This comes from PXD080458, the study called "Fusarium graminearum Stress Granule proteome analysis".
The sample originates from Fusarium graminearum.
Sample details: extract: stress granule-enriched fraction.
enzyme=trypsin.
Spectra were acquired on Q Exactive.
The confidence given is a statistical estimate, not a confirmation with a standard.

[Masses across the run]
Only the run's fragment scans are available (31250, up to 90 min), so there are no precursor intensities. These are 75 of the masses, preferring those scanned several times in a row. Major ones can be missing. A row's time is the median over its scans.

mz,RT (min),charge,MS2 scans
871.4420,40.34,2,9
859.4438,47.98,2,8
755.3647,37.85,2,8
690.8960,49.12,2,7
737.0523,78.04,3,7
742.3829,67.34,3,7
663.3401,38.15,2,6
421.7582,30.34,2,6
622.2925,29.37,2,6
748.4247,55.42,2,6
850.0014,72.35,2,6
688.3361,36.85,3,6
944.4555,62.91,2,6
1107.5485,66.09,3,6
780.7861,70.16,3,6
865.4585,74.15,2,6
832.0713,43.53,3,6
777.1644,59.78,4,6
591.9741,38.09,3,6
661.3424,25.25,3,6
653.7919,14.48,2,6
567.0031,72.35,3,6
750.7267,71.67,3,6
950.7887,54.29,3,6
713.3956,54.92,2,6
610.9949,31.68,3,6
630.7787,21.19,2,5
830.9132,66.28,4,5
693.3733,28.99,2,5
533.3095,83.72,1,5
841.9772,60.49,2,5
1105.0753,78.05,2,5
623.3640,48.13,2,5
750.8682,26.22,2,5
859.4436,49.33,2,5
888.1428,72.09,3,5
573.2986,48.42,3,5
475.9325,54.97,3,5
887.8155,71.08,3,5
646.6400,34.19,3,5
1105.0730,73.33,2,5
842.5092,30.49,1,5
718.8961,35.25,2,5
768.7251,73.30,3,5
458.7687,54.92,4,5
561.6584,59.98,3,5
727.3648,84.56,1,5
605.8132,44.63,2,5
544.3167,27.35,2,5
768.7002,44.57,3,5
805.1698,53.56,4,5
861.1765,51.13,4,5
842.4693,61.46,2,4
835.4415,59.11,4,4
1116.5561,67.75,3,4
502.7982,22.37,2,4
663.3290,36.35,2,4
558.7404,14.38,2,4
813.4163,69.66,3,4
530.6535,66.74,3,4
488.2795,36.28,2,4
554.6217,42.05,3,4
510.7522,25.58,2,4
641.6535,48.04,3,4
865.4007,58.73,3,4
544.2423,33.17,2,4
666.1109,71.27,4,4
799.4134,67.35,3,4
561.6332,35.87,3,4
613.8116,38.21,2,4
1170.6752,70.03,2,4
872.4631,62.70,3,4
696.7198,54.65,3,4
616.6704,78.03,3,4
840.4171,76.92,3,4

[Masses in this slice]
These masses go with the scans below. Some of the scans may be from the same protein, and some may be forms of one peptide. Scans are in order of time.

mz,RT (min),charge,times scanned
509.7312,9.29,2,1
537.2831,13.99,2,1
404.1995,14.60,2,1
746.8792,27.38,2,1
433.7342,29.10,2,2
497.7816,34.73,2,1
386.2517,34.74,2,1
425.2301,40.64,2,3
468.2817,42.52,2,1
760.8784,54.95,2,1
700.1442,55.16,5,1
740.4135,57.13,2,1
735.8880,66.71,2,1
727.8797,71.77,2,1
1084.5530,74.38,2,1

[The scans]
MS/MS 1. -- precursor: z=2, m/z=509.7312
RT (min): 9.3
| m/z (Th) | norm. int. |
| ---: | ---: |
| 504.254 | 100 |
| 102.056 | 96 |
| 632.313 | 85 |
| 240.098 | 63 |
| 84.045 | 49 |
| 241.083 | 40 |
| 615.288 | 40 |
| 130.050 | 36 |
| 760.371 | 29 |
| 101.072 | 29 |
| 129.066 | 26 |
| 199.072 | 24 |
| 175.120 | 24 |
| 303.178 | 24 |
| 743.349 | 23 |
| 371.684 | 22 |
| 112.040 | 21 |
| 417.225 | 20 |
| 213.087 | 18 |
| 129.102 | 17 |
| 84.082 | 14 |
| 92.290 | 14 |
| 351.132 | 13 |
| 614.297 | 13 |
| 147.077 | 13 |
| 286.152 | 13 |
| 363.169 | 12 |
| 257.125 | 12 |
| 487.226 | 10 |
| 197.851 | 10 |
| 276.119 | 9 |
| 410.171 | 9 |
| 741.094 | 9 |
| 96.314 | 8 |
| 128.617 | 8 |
Fragment matches:
- immonium E-H2O, 84.045
- immonium Q, 101.072
- a1, 102.056
- b1, 130.050
- y1, 175.120
- b2-H2O, 241.083
- internal-QQ, 257.125
- y2-NH3, 286.152
- y2, 303.178
- y6-H2O^2, 371.684
- y3, 417.225
- y4-NH3, 487.226
- y4, 504.254
- y5-H2O, 614.297
- y5-NH3, 615.288
- y5, 632.313
- y6-NH3, 743.349
- y6, 760.371
Likeliest peptide: [Acetyl]-SEQQSNQR
Match probability: 99%
Lower-ranked matches: none close
Protein: Chromosome 2, complete genome (FG03317.1, A0A098DI50, Gibberella zeae)

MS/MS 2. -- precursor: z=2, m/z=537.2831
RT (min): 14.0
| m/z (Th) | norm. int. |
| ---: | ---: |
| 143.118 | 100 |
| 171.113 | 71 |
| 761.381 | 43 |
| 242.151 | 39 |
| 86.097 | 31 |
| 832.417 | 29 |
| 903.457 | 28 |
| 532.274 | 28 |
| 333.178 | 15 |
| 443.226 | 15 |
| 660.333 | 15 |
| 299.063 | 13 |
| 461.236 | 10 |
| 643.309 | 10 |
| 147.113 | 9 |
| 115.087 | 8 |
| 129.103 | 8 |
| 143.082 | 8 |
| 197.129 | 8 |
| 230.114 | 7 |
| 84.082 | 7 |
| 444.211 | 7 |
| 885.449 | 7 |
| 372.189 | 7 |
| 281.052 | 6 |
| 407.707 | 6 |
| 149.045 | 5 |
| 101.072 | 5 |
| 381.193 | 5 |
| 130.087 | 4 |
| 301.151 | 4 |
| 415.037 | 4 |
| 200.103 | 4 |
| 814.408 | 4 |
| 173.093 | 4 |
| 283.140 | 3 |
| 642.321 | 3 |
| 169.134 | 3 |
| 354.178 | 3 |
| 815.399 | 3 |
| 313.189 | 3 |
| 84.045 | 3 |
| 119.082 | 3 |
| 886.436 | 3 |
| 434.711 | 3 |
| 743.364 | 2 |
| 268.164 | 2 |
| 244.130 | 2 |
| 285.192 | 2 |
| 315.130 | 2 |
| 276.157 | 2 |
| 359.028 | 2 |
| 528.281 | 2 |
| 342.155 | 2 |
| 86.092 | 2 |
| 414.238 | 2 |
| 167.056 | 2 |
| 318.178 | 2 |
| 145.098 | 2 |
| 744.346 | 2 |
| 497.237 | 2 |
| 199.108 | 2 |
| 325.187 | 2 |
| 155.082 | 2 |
Fragment matches:
- immonium E-H2O, 84.045
- immonium K-NH3, 84.082
- immonium L/I, 86.097
- immonium Q, 101.072
- internal-AA-CO, 115.087
- y1-H2O, 129.103
- y1-NH3, 130.087
- internal-AA, 143.082
- a2, 143.118
- internal-AT-CO, 145.098
- y1, 147.113
- internal-AT-H2O, 155.082
- b2, 171.113
- internal-AT, 173.093
- internal-QA, 200.103
- internal-TQ, 230.114
- b3, 242.151
- internal-AAT, 244.130
- y2, 276.157
- internal-ATQ-H2O, 283.140
- a4, 285.192
- internal-ATQ, 301.151
- b4, 313.189
- internal-QGE, 315.130
- y3, 333.178
- y7-H2O^2, 372.189
- y7^2, 381.193
- y8-H2O^2, 407.707
- b5, 414.238
- y4-H2O, 443.226
- y4-NH3, 444.211
- y4, 461.236
- prec-H2O^2, 528.281
- y5, 532.274
- y6-H2O, 642.321
- y6-NH3, 643.309
- y6, 660.333
- y7-H2O, 743.364
- y7, 761.381
- y8-H2O, 814.408
- y8-NH3, 815.399
- y8, 832.417
- y9-H2O, 885.449
- y9-NH3, 886.436
- y9, 903.457
Likeliest peptide: GLAATQAQGEK
Match probability: 99%
Lower-ranked matches: none close
Protein: Chromosome 2, complete genome (FG03317.1, A0A098DI50, Gibberella zeae)

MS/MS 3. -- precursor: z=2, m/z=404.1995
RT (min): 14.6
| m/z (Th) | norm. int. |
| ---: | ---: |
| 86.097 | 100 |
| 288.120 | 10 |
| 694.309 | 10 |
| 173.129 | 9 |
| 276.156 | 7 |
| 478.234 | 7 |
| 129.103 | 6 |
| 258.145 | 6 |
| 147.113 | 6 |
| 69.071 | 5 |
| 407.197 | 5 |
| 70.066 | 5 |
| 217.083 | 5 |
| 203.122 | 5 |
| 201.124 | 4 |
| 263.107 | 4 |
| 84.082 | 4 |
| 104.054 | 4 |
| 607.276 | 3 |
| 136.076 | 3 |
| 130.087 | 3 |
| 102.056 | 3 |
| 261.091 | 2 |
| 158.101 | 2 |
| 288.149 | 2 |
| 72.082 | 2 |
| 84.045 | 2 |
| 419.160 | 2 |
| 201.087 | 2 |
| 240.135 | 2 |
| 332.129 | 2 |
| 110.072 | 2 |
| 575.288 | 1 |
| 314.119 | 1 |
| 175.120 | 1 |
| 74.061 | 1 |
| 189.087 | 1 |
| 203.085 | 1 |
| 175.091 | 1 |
Fragment matches:
- immonium E-H2O, 84.045
- immonium K-NH3, 84.082
- immonium L/I, 86.097
- immonium E, 102.056
- immonium M, 104.054
- y1-H2O, 129.103
- y1-NH3, 130.087
- y1, 147.113
- a2, 173.129
- internal-AM-CO, 175.091
- internal-SE-CO, 189.087
- internal-EA, 201.087
- b2, 201.124
- internal-AM, 203.085
- internal-SE, 217.083
- y2-H2O, 258.145
- internal-ME, 261.091
- y2, 276.156
- internal-SEA, 288.120
- internal-EAM-H2O, 314.119
- internal-EAM, 332.129
- y3, 407.197
- internal-SEAM, 419.160
- y4, 478.234
- y5, 607.276
- y6, 694.309
Likeliest peptide: ISEAMEK
Match probability: 99%
Lower-ranked matches: none close
Protein: Chromosome 2, complete genome (FG03317.1, A0A098DI50, Gibberella zeae)

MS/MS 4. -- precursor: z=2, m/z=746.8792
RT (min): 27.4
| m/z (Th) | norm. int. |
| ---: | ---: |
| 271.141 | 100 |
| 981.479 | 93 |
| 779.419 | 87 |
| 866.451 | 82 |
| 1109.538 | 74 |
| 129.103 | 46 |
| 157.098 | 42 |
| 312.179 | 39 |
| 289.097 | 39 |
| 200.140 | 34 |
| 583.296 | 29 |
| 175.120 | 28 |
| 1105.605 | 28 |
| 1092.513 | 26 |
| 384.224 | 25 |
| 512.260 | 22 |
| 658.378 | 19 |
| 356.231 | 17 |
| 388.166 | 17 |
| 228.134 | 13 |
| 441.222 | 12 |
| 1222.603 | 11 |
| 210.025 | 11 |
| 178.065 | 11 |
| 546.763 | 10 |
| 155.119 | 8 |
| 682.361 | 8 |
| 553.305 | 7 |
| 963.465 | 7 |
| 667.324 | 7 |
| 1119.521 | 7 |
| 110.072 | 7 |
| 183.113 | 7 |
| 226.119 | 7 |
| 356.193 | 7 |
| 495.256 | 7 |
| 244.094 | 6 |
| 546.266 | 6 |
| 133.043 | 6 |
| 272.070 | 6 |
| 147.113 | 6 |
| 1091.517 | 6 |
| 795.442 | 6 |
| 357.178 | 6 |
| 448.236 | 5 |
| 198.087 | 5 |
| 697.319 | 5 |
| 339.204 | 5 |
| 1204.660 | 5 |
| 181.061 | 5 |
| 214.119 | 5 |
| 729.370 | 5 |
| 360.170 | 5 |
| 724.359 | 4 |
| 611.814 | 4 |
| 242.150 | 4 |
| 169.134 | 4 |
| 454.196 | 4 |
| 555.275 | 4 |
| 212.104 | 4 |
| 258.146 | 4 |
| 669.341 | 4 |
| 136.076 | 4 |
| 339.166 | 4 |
Fragment matches:
- immonium H, 110.072
- a2, 129.103
- b2, 157.098
- y1, 175.120
- internal-NL-CO, 200.140
- internal-VN, 214.119
- internal-NL, 228.134
- internal-LQ, 242.150
- internal-QD, 244.094
- b3, 271.141
- y2, 312.179
- internal-PVAA, 339.204
- internal-NLQ, 356.193
- a4, 356.231
- internal-LQD, 357.178
- b4, 384.224
- y3, 441.222
- b5-NH3, 495.256
- y4, 512.260
- y10-H2O^2, 546.266
- y10-NH3^2, 546.763
- y10^2, 555.275
- y5, 583.296
- y11^2, 611.814
- y6, 682.361
- b7-NH3, 697.319
- y7, 779.419
- y8, 866.451
- y9-H2O, 963.465
- y9, 981.479
- y10-H2O, 1091.517
- y10-NH3, 1092.513
- y10, 1109.538
Likeliest peptide: GVNLQDSPVAAEHR
Match probability: 99%
Lower-ranked matches: none close
Protein: Chromosome 2, complete genome (FG03317.1, A0A098DI50, Gibberella zeae)

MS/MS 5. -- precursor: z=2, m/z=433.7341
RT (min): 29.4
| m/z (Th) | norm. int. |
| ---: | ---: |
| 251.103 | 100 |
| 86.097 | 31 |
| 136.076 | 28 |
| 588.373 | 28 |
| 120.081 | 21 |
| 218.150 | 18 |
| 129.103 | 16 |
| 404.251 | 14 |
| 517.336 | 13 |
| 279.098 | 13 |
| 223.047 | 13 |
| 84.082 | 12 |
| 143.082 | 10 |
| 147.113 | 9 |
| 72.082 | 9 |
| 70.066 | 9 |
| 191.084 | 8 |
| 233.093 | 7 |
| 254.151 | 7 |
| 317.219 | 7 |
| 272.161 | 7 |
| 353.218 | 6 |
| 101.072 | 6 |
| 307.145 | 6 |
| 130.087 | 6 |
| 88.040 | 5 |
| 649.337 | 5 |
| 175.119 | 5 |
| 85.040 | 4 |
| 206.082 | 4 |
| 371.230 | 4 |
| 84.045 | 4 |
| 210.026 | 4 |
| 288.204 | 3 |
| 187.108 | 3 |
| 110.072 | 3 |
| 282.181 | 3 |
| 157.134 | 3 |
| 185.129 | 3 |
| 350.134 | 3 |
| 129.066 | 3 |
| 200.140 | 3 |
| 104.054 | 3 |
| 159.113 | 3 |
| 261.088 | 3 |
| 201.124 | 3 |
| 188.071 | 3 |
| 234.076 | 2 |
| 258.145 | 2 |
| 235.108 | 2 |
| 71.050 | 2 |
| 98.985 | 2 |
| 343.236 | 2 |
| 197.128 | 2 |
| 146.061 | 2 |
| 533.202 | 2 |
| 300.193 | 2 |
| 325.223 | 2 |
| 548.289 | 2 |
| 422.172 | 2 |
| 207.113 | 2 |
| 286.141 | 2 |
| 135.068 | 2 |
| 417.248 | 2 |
Fragment matches:
- immonium V, 72.082
- immonium K-NH3, 84.082
- immonium L/I, 86.097
- a1, 88.040
- y1-H2O, 129.103
- y1-NH3, 130.087
- immonium Y, 136.076
- y1, 147.113
- internal-AL-CO, 157.134
- internal-SV-CO, 159.113
- internal-AL, 185.129
- internal-SV, 187.108
- y2-H2O, 200.140
- y2-NH3, 201.124
- internal-YA-CO, 207.113
- y2, 218.150
- internal-YA, 235.108
- a2, 251.103
- internal-ALS-H2O, 254.151
- internal-SVA, 258.145
- b2-H2O, 261.088
- internal-ALS, 272.161
- b2, 279.098
- y3-NH3, 300.193
- y3, 317.219
- b3, 350.134
- internal-ALSV, 371.230
- y4, 404.251
- y5, 517.336
- y6, 588.373
Likeliest peptide: DYALSVAK
Match probability: 99%
Lower-ranked matches: none close
Protein: Chromosome 2, complete genome (FG03317.1, A0A098DI50, Gibberella zeae)

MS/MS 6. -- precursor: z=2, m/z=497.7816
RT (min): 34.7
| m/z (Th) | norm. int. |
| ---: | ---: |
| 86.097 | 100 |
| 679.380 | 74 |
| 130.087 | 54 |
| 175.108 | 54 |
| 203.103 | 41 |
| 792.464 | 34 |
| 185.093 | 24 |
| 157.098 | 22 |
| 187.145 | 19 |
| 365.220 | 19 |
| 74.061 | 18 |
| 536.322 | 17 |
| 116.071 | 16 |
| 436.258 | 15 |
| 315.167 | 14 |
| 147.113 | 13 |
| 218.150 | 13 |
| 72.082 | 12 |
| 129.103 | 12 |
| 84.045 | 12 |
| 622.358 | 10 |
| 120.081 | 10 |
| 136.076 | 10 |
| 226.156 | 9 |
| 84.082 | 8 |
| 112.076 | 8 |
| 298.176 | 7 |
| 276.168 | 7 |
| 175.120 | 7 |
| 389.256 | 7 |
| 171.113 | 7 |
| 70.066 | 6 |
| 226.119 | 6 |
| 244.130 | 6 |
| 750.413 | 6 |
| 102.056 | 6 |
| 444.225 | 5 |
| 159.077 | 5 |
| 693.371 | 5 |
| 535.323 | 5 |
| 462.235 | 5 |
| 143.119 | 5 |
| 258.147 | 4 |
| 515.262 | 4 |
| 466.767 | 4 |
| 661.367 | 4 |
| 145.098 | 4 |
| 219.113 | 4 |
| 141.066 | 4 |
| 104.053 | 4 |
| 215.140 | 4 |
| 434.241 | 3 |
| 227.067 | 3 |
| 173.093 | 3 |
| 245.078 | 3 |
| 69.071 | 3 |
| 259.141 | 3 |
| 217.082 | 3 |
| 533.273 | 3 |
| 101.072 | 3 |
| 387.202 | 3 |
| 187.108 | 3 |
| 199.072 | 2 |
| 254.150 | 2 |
Fragment matches:
- immonium V, 72.082
- a1, 74.061
- immonium K-NH3, 84.082
- immonium L/I, 86.097
- immonium F, 120.081
- y1-H2O, 129.103
- y1-NH3, 130.087
- internal-IG-CO, 143.119
- y1, 147.113
- internal-IG, 171.113
- a2, 175.108
- b2-H2O, 185.093
- internal-SV, 187.108
- internal-TI-CO, 187.145
- b2, 203.103
- internal-TI, 215.140
- y2, 218.150
- internal-AF, 219.113
- internal-GSV-H2O, 226.119
- internal-GSV, 244.130
- internal-IGS, 258.147
- b3-H2O, 298.176
- internal-GSVA, 315.167
- y3, 365.220
- y4, 436.258
- y5, 535.323
- y6, 622.358
- y7-H2O, 661.367
- y7, 679.380
- y8, 792.464
Likeliest peptide: TTIGSVAFAK
Match probability: 99%
Lower-ranked matches: none close
Protein: Chromosome 2, complete genome (FG03317.1, A0A098DI50, Gibberella zeae)

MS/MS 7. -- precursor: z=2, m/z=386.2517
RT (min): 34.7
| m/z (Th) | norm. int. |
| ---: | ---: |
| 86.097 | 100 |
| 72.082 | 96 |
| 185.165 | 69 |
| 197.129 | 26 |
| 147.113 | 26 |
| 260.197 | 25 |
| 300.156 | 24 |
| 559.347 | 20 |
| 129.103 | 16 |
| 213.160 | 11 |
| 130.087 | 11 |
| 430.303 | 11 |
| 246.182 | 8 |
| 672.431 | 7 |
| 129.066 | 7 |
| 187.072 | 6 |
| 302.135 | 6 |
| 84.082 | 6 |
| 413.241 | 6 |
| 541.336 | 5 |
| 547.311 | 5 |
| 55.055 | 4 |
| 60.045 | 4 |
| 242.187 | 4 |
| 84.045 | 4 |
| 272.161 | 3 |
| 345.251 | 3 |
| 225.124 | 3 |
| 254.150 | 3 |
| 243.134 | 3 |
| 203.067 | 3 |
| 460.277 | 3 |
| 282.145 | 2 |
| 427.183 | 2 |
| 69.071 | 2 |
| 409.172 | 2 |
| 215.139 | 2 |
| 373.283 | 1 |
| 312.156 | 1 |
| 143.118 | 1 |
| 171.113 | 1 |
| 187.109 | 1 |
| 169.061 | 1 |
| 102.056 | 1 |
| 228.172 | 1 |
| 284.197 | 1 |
Fragment matches:
- immonium V, 72.082
- immonium E-H2O, 84.045
- immonium K-NH3, 84.082
- immonium L/I, 86.097
- immonium E, 102.056
- y1-H2O, 129.103
- y1-NH3, 130.087
- internal-GI-CO, 143.118
- y1, 147.113
- internal-EG-H2O, 169.061
- internal-GI, 171.113
- a2, 185.165
- internal-EG, 187.072
- b2, 213.160
- internal-IE-CO, 215.139
- internal-IE-H2O, 225.124
- y2-H2O, 242.187
- internal-IE, 243.134
- y2, 260.197
- internal-IEG-H2O, 282.145
- internal-GIL, 284.197
- internal-IEG, 300.156
- y3, 373.283
- internal-IEGI, 413.241
- y4, 430.303
- y5-H2O, 541.336
- y5, 559.347
- y6, 672.431
Likeliest peptide: VIEGILK
Match probability: 99%
Lower-ranked matches: none close
Protein: Chromosome 2, complete genome (FG03317.1, A0A098DI50, Gibberella zeae)

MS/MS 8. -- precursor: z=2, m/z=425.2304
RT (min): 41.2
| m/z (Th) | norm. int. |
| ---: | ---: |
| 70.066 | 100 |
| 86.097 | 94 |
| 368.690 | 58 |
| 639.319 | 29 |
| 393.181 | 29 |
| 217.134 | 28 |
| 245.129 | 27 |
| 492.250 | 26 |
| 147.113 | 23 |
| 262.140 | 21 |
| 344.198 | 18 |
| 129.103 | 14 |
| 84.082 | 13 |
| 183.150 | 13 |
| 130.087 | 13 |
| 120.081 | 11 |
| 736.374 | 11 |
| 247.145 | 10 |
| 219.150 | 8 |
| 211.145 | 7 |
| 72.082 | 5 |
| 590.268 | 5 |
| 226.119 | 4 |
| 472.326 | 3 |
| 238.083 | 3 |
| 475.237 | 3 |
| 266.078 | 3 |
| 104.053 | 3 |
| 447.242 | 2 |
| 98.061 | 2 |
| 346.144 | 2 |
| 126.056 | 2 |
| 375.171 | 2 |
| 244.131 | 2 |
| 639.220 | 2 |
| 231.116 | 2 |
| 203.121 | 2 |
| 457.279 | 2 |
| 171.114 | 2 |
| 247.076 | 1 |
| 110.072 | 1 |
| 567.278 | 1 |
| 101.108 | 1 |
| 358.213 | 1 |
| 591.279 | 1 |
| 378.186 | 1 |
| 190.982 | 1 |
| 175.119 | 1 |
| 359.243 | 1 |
Fragment matches:
- immonium P, 70.066
- immonium V, 72.082
- immonium K-NH3, 84.082
- immonium L/I, 86.097
- immonium K, 101.108
- immonium M, 104.053
- immonium F, 120.081
- y1-H2O, 129.103
- y1-NH3, 130.087
- y1, 147.113
- a2, 183.150
- internal-VM-CO, 203.121
- b2, 211.145
- internal-PF-CO, 217.134
- internal-FV-CO, 219.150
- internal-VM, 231.116
- y2-H2O, 244.131
- internal-PF, 245.129
- internal-MD, 247.076
- internal-FV, 247.145
- y2, 262.140
- internal-PFV, 344.198
- internal-VMD, 346.144
- b3, 358.213
- y6^2, 368.690
- y3-H2O, 375.171
- internal-FVM, 378.186
- y3, 393.181
- b4, 457.279
- internal-PFVM, 475.237
- y4, 492.250
- internal-PFVMD, 590.268
- y5, 639.319
- y6, 736.374
Likeliest peptide: LPFVMDK
Match probability: 99%
Lower-ranked matches: none close
Protein: Chromosome 2, complete genome (FG03317.1, A0A098DI50, Gibberella zeae)

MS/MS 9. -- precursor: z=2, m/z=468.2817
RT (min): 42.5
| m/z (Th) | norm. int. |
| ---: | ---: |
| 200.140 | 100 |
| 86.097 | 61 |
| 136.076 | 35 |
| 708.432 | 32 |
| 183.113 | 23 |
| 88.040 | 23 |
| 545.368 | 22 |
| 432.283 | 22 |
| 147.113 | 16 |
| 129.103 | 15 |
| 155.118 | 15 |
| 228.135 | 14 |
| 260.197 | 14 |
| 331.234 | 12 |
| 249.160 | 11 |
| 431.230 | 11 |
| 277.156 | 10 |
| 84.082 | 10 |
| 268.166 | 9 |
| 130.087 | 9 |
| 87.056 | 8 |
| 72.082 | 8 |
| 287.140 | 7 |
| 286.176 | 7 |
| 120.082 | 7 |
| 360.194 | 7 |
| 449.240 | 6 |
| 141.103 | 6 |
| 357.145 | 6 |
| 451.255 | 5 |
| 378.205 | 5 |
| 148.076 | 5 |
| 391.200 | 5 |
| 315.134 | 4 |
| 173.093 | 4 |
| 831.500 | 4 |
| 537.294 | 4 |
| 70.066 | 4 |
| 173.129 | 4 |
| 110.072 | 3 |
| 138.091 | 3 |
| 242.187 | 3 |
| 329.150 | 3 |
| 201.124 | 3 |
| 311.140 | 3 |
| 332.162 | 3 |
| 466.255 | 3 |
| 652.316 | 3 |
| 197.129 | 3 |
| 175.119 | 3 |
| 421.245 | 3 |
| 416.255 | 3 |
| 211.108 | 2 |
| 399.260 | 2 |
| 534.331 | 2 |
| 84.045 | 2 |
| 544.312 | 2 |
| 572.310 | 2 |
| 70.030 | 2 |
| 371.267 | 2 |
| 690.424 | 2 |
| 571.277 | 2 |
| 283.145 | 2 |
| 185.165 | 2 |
Fragment matches:
- immonium K-NH3, 84.082
- immonium L/I, 86.097
- a1, 87.056
- y1-H2O, 129.103
- y1-NH3, 130.087
- immonium Y, 136.076
- y1, 147.113
- internal-TA, 173.093
- a2, 200.140
- b2-NH3, 211.108
- b2, 228.135
- y2-H2O, 242.187
- internal-LY-CO, 249.160
- y2, 260.197
- internal-LTA-H2O, 268.166
- internal-LY, 277.156
- internal-LTA, 286.176
- y3, 331.234
- internal-YLT-H2O, 360.194
- internal-YLT, 378.205
- b3, 391.200
- internal-LTAL, 399.260
- y4, 432.283
- internal-YLTA, 449.240
- y5, 545.368
- y6-H2O, 690.424
- y6, 708.432
Likeliest peptide: NLYLTALK
Match probability: 99%
Lower-ranked matches: none close
Protein: Chromosome 2, complete genome (FG03317.1, A0A098DI50, Gibberella zeae)

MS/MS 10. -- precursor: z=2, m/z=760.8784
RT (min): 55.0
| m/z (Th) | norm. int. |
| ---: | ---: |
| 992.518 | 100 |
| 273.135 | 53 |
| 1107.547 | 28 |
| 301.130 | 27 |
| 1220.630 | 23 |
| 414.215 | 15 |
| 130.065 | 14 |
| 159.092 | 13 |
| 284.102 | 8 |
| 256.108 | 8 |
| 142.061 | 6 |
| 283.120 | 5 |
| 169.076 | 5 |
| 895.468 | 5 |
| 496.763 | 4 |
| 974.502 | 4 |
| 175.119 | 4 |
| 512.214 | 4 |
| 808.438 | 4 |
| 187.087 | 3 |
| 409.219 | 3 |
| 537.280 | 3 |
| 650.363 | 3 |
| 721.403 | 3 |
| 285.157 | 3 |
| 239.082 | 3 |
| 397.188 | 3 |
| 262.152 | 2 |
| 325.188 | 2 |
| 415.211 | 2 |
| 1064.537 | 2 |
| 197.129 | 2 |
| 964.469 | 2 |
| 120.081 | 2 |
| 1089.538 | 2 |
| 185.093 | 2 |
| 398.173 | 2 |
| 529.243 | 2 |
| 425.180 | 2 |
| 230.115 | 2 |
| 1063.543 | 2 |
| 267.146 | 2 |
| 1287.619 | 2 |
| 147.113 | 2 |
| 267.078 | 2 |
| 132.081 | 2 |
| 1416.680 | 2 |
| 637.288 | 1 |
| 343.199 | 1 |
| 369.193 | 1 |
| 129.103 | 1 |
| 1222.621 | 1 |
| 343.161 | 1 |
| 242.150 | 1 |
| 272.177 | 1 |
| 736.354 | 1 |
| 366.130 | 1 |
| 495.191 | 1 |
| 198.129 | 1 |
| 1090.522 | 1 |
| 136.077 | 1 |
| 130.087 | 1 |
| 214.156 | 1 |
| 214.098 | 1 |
Fragment matches:
- immonium F, 120.081
- immonium W, 159.092
- y1, 175.119
- internal-PS, 185.093
- internal-LQ-CO, 214.156
- internal-LQ, 242.150
- y2, 262.152
- a2, 273.135
- b2-H2O, 283.120
- b2-NH3, 284.102
- b2, 301.130
- internal-PSSA, 343.161
- b3-NH3, 397.188
- y3, 409.219
- b3, 414.215
- y9^2, 496.763
- b4-NH3, 512.214
- b4, 529.243
- y4, 537.280
- y5, 650.363
- y6, 721.403
- y7, 808.438
- y8, 895.468
- y9-H2O, 974.502
- y9, 992.518
- y10-H2O, 1089.538
- y10-NH3, 1090.522
- y10, 1107.547
- y11, 1220.630
Likeliest peptide: NWLDPSSALQFSR
Match probability: 99%
Lower-ranked matches: none close
Protein: Chromosome 2, complete genome (FG03317.1, A0A098DI50, Gibberella zeae)

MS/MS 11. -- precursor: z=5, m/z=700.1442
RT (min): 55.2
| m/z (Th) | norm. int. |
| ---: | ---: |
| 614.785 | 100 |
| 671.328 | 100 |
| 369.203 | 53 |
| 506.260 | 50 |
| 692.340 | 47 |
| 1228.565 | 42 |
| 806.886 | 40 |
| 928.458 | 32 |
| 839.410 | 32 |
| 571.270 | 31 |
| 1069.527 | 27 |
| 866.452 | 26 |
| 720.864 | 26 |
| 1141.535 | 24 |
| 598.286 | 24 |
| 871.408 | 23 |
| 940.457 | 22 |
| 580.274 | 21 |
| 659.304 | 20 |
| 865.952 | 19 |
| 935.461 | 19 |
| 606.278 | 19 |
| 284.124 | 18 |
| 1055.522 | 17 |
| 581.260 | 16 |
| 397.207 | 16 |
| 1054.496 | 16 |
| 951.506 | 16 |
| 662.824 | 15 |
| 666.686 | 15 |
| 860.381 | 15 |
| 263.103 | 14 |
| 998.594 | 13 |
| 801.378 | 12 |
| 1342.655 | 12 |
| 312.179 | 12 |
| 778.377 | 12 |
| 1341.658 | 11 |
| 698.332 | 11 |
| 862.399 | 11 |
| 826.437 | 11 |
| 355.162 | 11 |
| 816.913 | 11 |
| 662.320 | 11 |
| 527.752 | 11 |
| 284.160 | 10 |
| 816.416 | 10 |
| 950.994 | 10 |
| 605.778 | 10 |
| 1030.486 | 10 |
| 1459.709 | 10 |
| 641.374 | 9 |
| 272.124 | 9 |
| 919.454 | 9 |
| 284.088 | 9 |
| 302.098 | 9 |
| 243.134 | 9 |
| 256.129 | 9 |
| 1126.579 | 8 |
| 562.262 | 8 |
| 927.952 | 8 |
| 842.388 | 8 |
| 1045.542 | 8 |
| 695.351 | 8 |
Fragment matches:
- internal-LE, 243.134
- internal-FD, 263.103
- internal-GDV, 272.124
- internal-EGD-H2O, 284.088
- internal-PEG, 284.124
- internal-PSV, 284.160
- internal-EGD, 302.098
- y2, 312.179
- y3, 369.203
- internal-PEGI, 397.207
- y4, 506.260
- y8^2, 527.752
- y9-H2O^2, 562.262
- y9^2, 571.270
- b6-H2O, 580.274
- b6-NH3, 581.260
- b6, 598.286
- y10-H2O^2, 605.778
- y10-NH3^2, 606.278
- y10^2, 614.785
- internal-PEGIFD, 659.304
- y11-H2O^2, 662.320
- y11-H2O^2+i, 662.824
- y11^2, 671.328
- y5, 692.340
- y12^2, 720.864
- y13^2, 778.377
- y14^2, 806.886
- y6, 839.410
- b8, 860.381
- y15-H2O^2, 862.399
- y15^2, 871.408
- y16^2, 927.952
- y7, 940.457
- y8, 1054.496
- y19^2, 1069.527
- y9, 1141.535
- y10, 1228.565
- y11, 1341.658
- y11+i, 1342.655
Likeliest peptide: NSPEGIFDAATQKPSVLEGDVLSSNTFWHGHR
Match probability: 99%
Lower-ranked matches: none close
Protein: Chromosome 2, complete genome (FG03317.1, A0A098DI50, Gibberella zeae)

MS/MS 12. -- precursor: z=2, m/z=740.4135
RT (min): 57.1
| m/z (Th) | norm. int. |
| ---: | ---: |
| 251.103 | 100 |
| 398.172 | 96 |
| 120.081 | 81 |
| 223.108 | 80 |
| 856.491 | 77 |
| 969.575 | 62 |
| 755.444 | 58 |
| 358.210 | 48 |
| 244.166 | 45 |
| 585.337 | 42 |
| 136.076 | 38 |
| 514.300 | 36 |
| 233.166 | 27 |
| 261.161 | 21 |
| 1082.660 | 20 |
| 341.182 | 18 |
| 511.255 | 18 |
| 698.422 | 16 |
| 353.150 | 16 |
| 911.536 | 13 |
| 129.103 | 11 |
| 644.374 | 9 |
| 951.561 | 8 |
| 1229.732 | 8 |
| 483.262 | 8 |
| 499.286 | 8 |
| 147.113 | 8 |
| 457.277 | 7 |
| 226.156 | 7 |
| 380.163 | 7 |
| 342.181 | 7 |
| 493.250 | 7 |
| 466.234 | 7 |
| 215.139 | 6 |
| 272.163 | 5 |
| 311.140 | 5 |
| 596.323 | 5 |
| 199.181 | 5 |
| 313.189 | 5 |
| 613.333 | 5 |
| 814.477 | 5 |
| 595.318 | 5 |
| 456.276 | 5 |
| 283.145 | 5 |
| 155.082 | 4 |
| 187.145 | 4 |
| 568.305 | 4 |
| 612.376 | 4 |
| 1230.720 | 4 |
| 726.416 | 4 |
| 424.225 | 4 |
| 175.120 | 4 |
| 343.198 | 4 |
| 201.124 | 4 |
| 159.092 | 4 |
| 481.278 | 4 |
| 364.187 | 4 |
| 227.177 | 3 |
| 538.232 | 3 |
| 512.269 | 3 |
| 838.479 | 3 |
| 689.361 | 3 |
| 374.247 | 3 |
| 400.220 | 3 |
Fragment matches:
- immonium F, 120.081
- y1-H2O, 129.103
- immonium Y, 136.076
- y1, 147.113
- internal-LT-CO, 187.145
- internal-IL-CO, 199.181
- internal-LT, 215.139
- a2, 223.108
- y2-H2O, 226.156
- internal-IL, 227.177
- internal-FI-CO, 233.166
- y2, 244.166
- b2, 251.103
- internal-FI, 261.161
- internal-LTG, 272.163
- internal-YF-CO, 283.145
- internal-YF, 311.140
- y3-NH3, 341.182
- internal-TGIA, 343.198
- y3, 358.210
- internal-FIL, 374.247
- b3-H2O, 380.163
- b3, 398.172
- internal-YFI, 424.225
- y4, 457.277
- a4, 483.262
- b4-H2O, 493.250
- b4, 511.255
- y5, 514.300
- y6-NH3, 568.305
- y6, 585.337
- y7, 698.422
- y8, 755.444
- y9-H2O, 838.479
- y9, 856.491
- y10-H2O, 951.561
- y10, 969.575
- y11, 1082.660
- y12, 1229.732
Likeliest peptide: SYFILTGIAGVNPK
Match probability: 99%
Lower-ranked matches: none close
Protein: Chromosome 2, complete genome (FG03317.1, A0A098DI50, Gibberella zeae)

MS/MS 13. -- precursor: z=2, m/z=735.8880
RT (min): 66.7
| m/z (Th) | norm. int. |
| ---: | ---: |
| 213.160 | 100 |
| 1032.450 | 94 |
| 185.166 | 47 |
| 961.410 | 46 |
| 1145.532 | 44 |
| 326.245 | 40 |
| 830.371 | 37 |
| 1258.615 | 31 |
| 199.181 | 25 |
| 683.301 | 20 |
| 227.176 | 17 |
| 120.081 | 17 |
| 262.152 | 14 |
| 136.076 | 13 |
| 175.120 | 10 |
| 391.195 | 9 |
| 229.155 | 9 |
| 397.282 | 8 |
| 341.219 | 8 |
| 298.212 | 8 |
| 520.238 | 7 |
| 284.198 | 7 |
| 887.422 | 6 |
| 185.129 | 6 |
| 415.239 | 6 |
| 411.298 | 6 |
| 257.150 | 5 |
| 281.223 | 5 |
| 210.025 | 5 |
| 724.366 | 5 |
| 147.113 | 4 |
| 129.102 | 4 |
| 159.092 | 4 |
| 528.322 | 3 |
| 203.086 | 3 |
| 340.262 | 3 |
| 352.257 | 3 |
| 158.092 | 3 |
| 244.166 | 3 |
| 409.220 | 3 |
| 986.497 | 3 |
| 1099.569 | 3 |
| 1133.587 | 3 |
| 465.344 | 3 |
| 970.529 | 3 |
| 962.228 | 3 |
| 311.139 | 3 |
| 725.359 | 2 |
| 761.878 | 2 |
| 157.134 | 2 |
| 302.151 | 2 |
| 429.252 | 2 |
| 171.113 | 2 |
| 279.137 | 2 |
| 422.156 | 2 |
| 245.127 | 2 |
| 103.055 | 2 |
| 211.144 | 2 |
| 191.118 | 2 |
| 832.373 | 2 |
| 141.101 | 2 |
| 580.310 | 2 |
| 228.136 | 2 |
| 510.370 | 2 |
Fragment matches:
- immonium F, 120.081
- immonium Y, 136.076
- internal-IA-CO, 157.134
- y1-NH3, 158.092
- y1, 175.120
- internal-IA, 185.129
- a2, 185.166
- internal-LL-CO, 199.181
- internal-AM, 203.086
- b2, 213.160
- internal-LL, 227.176
- y2-NH3, 245.127
- y2, 262.152
- internal-LIA, 298.212
- internal-FY, 311.139
- b3, 326.245
- internal-LLI, 340.262
- y3, 391.195
- internal-LLIA, 411.298
- internal-YEE, 422.156
- internal-LIAM, 429.252
- b5, 510.370
- y4, 520.238
- y5, 683.301
- y6, 830.371
- y7, 961.410
- y8, 1032.450
- y9, 1145.532
- y10, 1258.615
Likeliest peptide: VLLIAMFYEESR
Match probability: 99%
Lower-ranked matches: none close
Protein: Chromosome 2, complete genome (FG03317.1, A0A098DI50, Gibberella zeae)

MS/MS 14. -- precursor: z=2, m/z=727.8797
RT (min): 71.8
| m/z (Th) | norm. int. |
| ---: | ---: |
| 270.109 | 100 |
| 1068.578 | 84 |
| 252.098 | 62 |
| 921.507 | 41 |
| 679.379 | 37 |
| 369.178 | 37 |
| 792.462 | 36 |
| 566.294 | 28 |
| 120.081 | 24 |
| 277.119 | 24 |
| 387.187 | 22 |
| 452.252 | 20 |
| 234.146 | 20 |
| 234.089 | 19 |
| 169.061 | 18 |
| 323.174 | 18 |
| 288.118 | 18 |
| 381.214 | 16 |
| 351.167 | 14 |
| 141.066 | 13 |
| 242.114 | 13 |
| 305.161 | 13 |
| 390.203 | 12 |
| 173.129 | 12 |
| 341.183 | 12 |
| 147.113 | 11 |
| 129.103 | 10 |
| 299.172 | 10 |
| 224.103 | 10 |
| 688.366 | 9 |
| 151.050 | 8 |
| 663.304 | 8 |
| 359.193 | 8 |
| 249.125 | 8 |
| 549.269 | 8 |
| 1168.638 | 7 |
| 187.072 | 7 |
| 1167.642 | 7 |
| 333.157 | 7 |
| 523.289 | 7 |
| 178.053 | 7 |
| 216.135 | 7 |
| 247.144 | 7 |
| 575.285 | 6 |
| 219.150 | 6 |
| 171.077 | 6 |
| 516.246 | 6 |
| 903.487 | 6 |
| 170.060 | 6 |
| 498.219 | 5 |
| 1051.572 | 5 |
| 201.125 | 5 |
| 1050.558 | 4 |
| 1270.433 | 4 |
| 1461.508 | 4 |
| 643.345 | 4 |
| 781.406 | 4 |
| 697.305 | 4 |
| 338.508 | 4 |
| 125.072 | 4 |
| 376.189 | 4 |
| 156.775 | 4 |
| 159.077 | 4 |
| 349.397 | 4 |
Fragment matches: no ion series assigned
Likeliest peptide: unidentified

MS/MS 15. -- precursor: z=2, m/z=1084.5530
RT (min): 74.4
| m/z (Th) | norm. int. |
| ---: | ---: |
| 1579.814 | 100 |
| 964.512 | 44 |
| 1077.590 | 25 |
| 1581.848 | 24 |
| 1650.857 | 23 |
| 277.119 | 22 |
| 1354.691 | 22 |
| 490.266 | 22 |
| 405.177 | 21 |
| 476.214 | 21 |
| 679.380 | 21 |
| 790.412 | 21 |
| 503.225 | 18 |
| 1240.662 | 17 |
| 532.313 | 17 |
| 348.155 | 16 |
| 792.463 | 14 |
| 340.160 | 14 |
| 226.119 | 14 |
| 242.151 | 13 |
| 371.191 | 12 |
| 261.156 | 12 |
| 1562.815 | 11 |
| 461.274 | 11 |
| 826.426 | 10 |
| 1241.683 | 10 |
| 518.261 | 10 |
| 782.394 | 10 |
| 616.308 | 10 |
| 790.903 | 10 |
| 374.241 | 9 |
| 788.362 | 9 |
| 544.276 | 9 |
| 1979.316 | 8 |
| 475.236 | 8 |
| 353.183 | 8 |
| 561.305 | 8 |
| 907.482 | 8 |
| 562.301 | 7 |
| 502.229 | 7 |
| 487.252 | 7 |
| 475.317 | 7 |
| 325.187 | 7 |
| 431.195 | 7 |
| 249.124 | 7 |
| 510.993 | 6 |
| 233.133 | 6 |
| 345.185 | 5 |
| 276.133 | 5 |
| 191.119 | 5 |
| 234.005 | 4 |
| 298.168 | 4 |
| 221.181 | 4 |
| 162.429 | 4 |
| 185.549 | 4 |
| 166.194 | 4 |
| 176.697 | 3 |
Fragment matches:
- internal-PQ, 226.119
- internal-AGI, 242.151
- a2, 249.124
- y3, 261.156
- b2, 277.119
- internal-PQN, 340.160
- b3, 348.155
- internal-EAGI, 371.191
- y4, 374.241
- b4, 405.177
- y5, 461.274
- a5, 490.266
- internal-PQNY, 503.225
- b5, 518.261
- y6, 532.313
- internal-PQNYI, 616.308
- y7, 679.380
- y15^2, 790.412
- y8, 792.463
- y9, 907.482
- y10, 964.512
- y11, 1077.590
- y12, 1240.662
- y13, 1354.691
- y15, 1579.814
- y16, 1650.857
Likeliest peptide: FEAGIAPQNYIGDIFASLGGK
Match probability: 99%
Lower-ranked matches: none close
Protein: Chromosome 2, complete genome (FG03317.1, A0A098DI50, Gibberella zeae)

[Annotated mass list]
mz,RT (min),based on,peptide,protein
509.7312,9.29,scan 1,[Acetyl]-SEQQSNQR,"Chromosome 2, complete genome (A0A098DI50)"
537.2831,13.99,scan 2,GLAATQAQGEK,"Chromosome 2, complete genome (A0A098DI50)"
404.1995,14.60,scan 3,ISEAMEK,"Chromosome 2, complete genome (A0A098DI50)"
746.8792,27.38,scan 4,GVNLQDSPVAAEHR,"Chromosome 2, complete genome (A0A098DI50)"
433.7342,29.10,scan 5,DYALSVAK,"Chromosome 2, complete genome (A0A098DI50)"
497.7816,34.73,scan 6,TTIGSVAFAK,"Chromosome 2, complete genome (A0A098DI50)"
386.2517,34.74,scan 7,VIEGILK,"Chromosome 2, complete genome (A0A098DI50)"
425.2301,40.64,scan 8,LPFVMDK,"Chromosome 2, complete genome (A0A098DI50)"
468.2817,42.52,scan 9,NLYLTALK,"Chromosome 2, complete genome (A0A098DI50)"
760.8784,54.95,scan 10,NWLDPSSALQFSR,"Chromosome 2, complete genome (A0A098DI50)"
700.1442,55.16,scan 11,NSPEGIFDAATQKPSVLEGDVLSSNTFWHGHR,"Chromosome 2, complete genome (A0A098DI50)"
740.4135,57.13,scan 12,SYFILTGIAGVNPK,"Chromosome 2, complete genome (A0A098DI50)"
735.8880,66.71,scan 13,VLLIAMFYEESR,"Chromosome 2, complete genome (A0A098DI50)"
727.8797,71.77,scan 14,unknown,-
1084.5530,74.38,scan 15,FEAGIAPQNYIGDIFASLGGK,"Chromosome 2, complete genome (A0A098DI50)"

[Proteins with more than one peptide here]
- Scans 1, 2, 3, 4, 5, 6, 7, 8, 9, 10, 11, 12, 13 and 15: 14 peptides of Chromosome 2, complete genome (FG03317.1, A0A098DI50, Gibberella zeae). These scans cover residues 2-20, 25-49, 101-114, 116-125, 178-199, 204-242, 302-308, 317-331 and 337-357 of its 372 residues.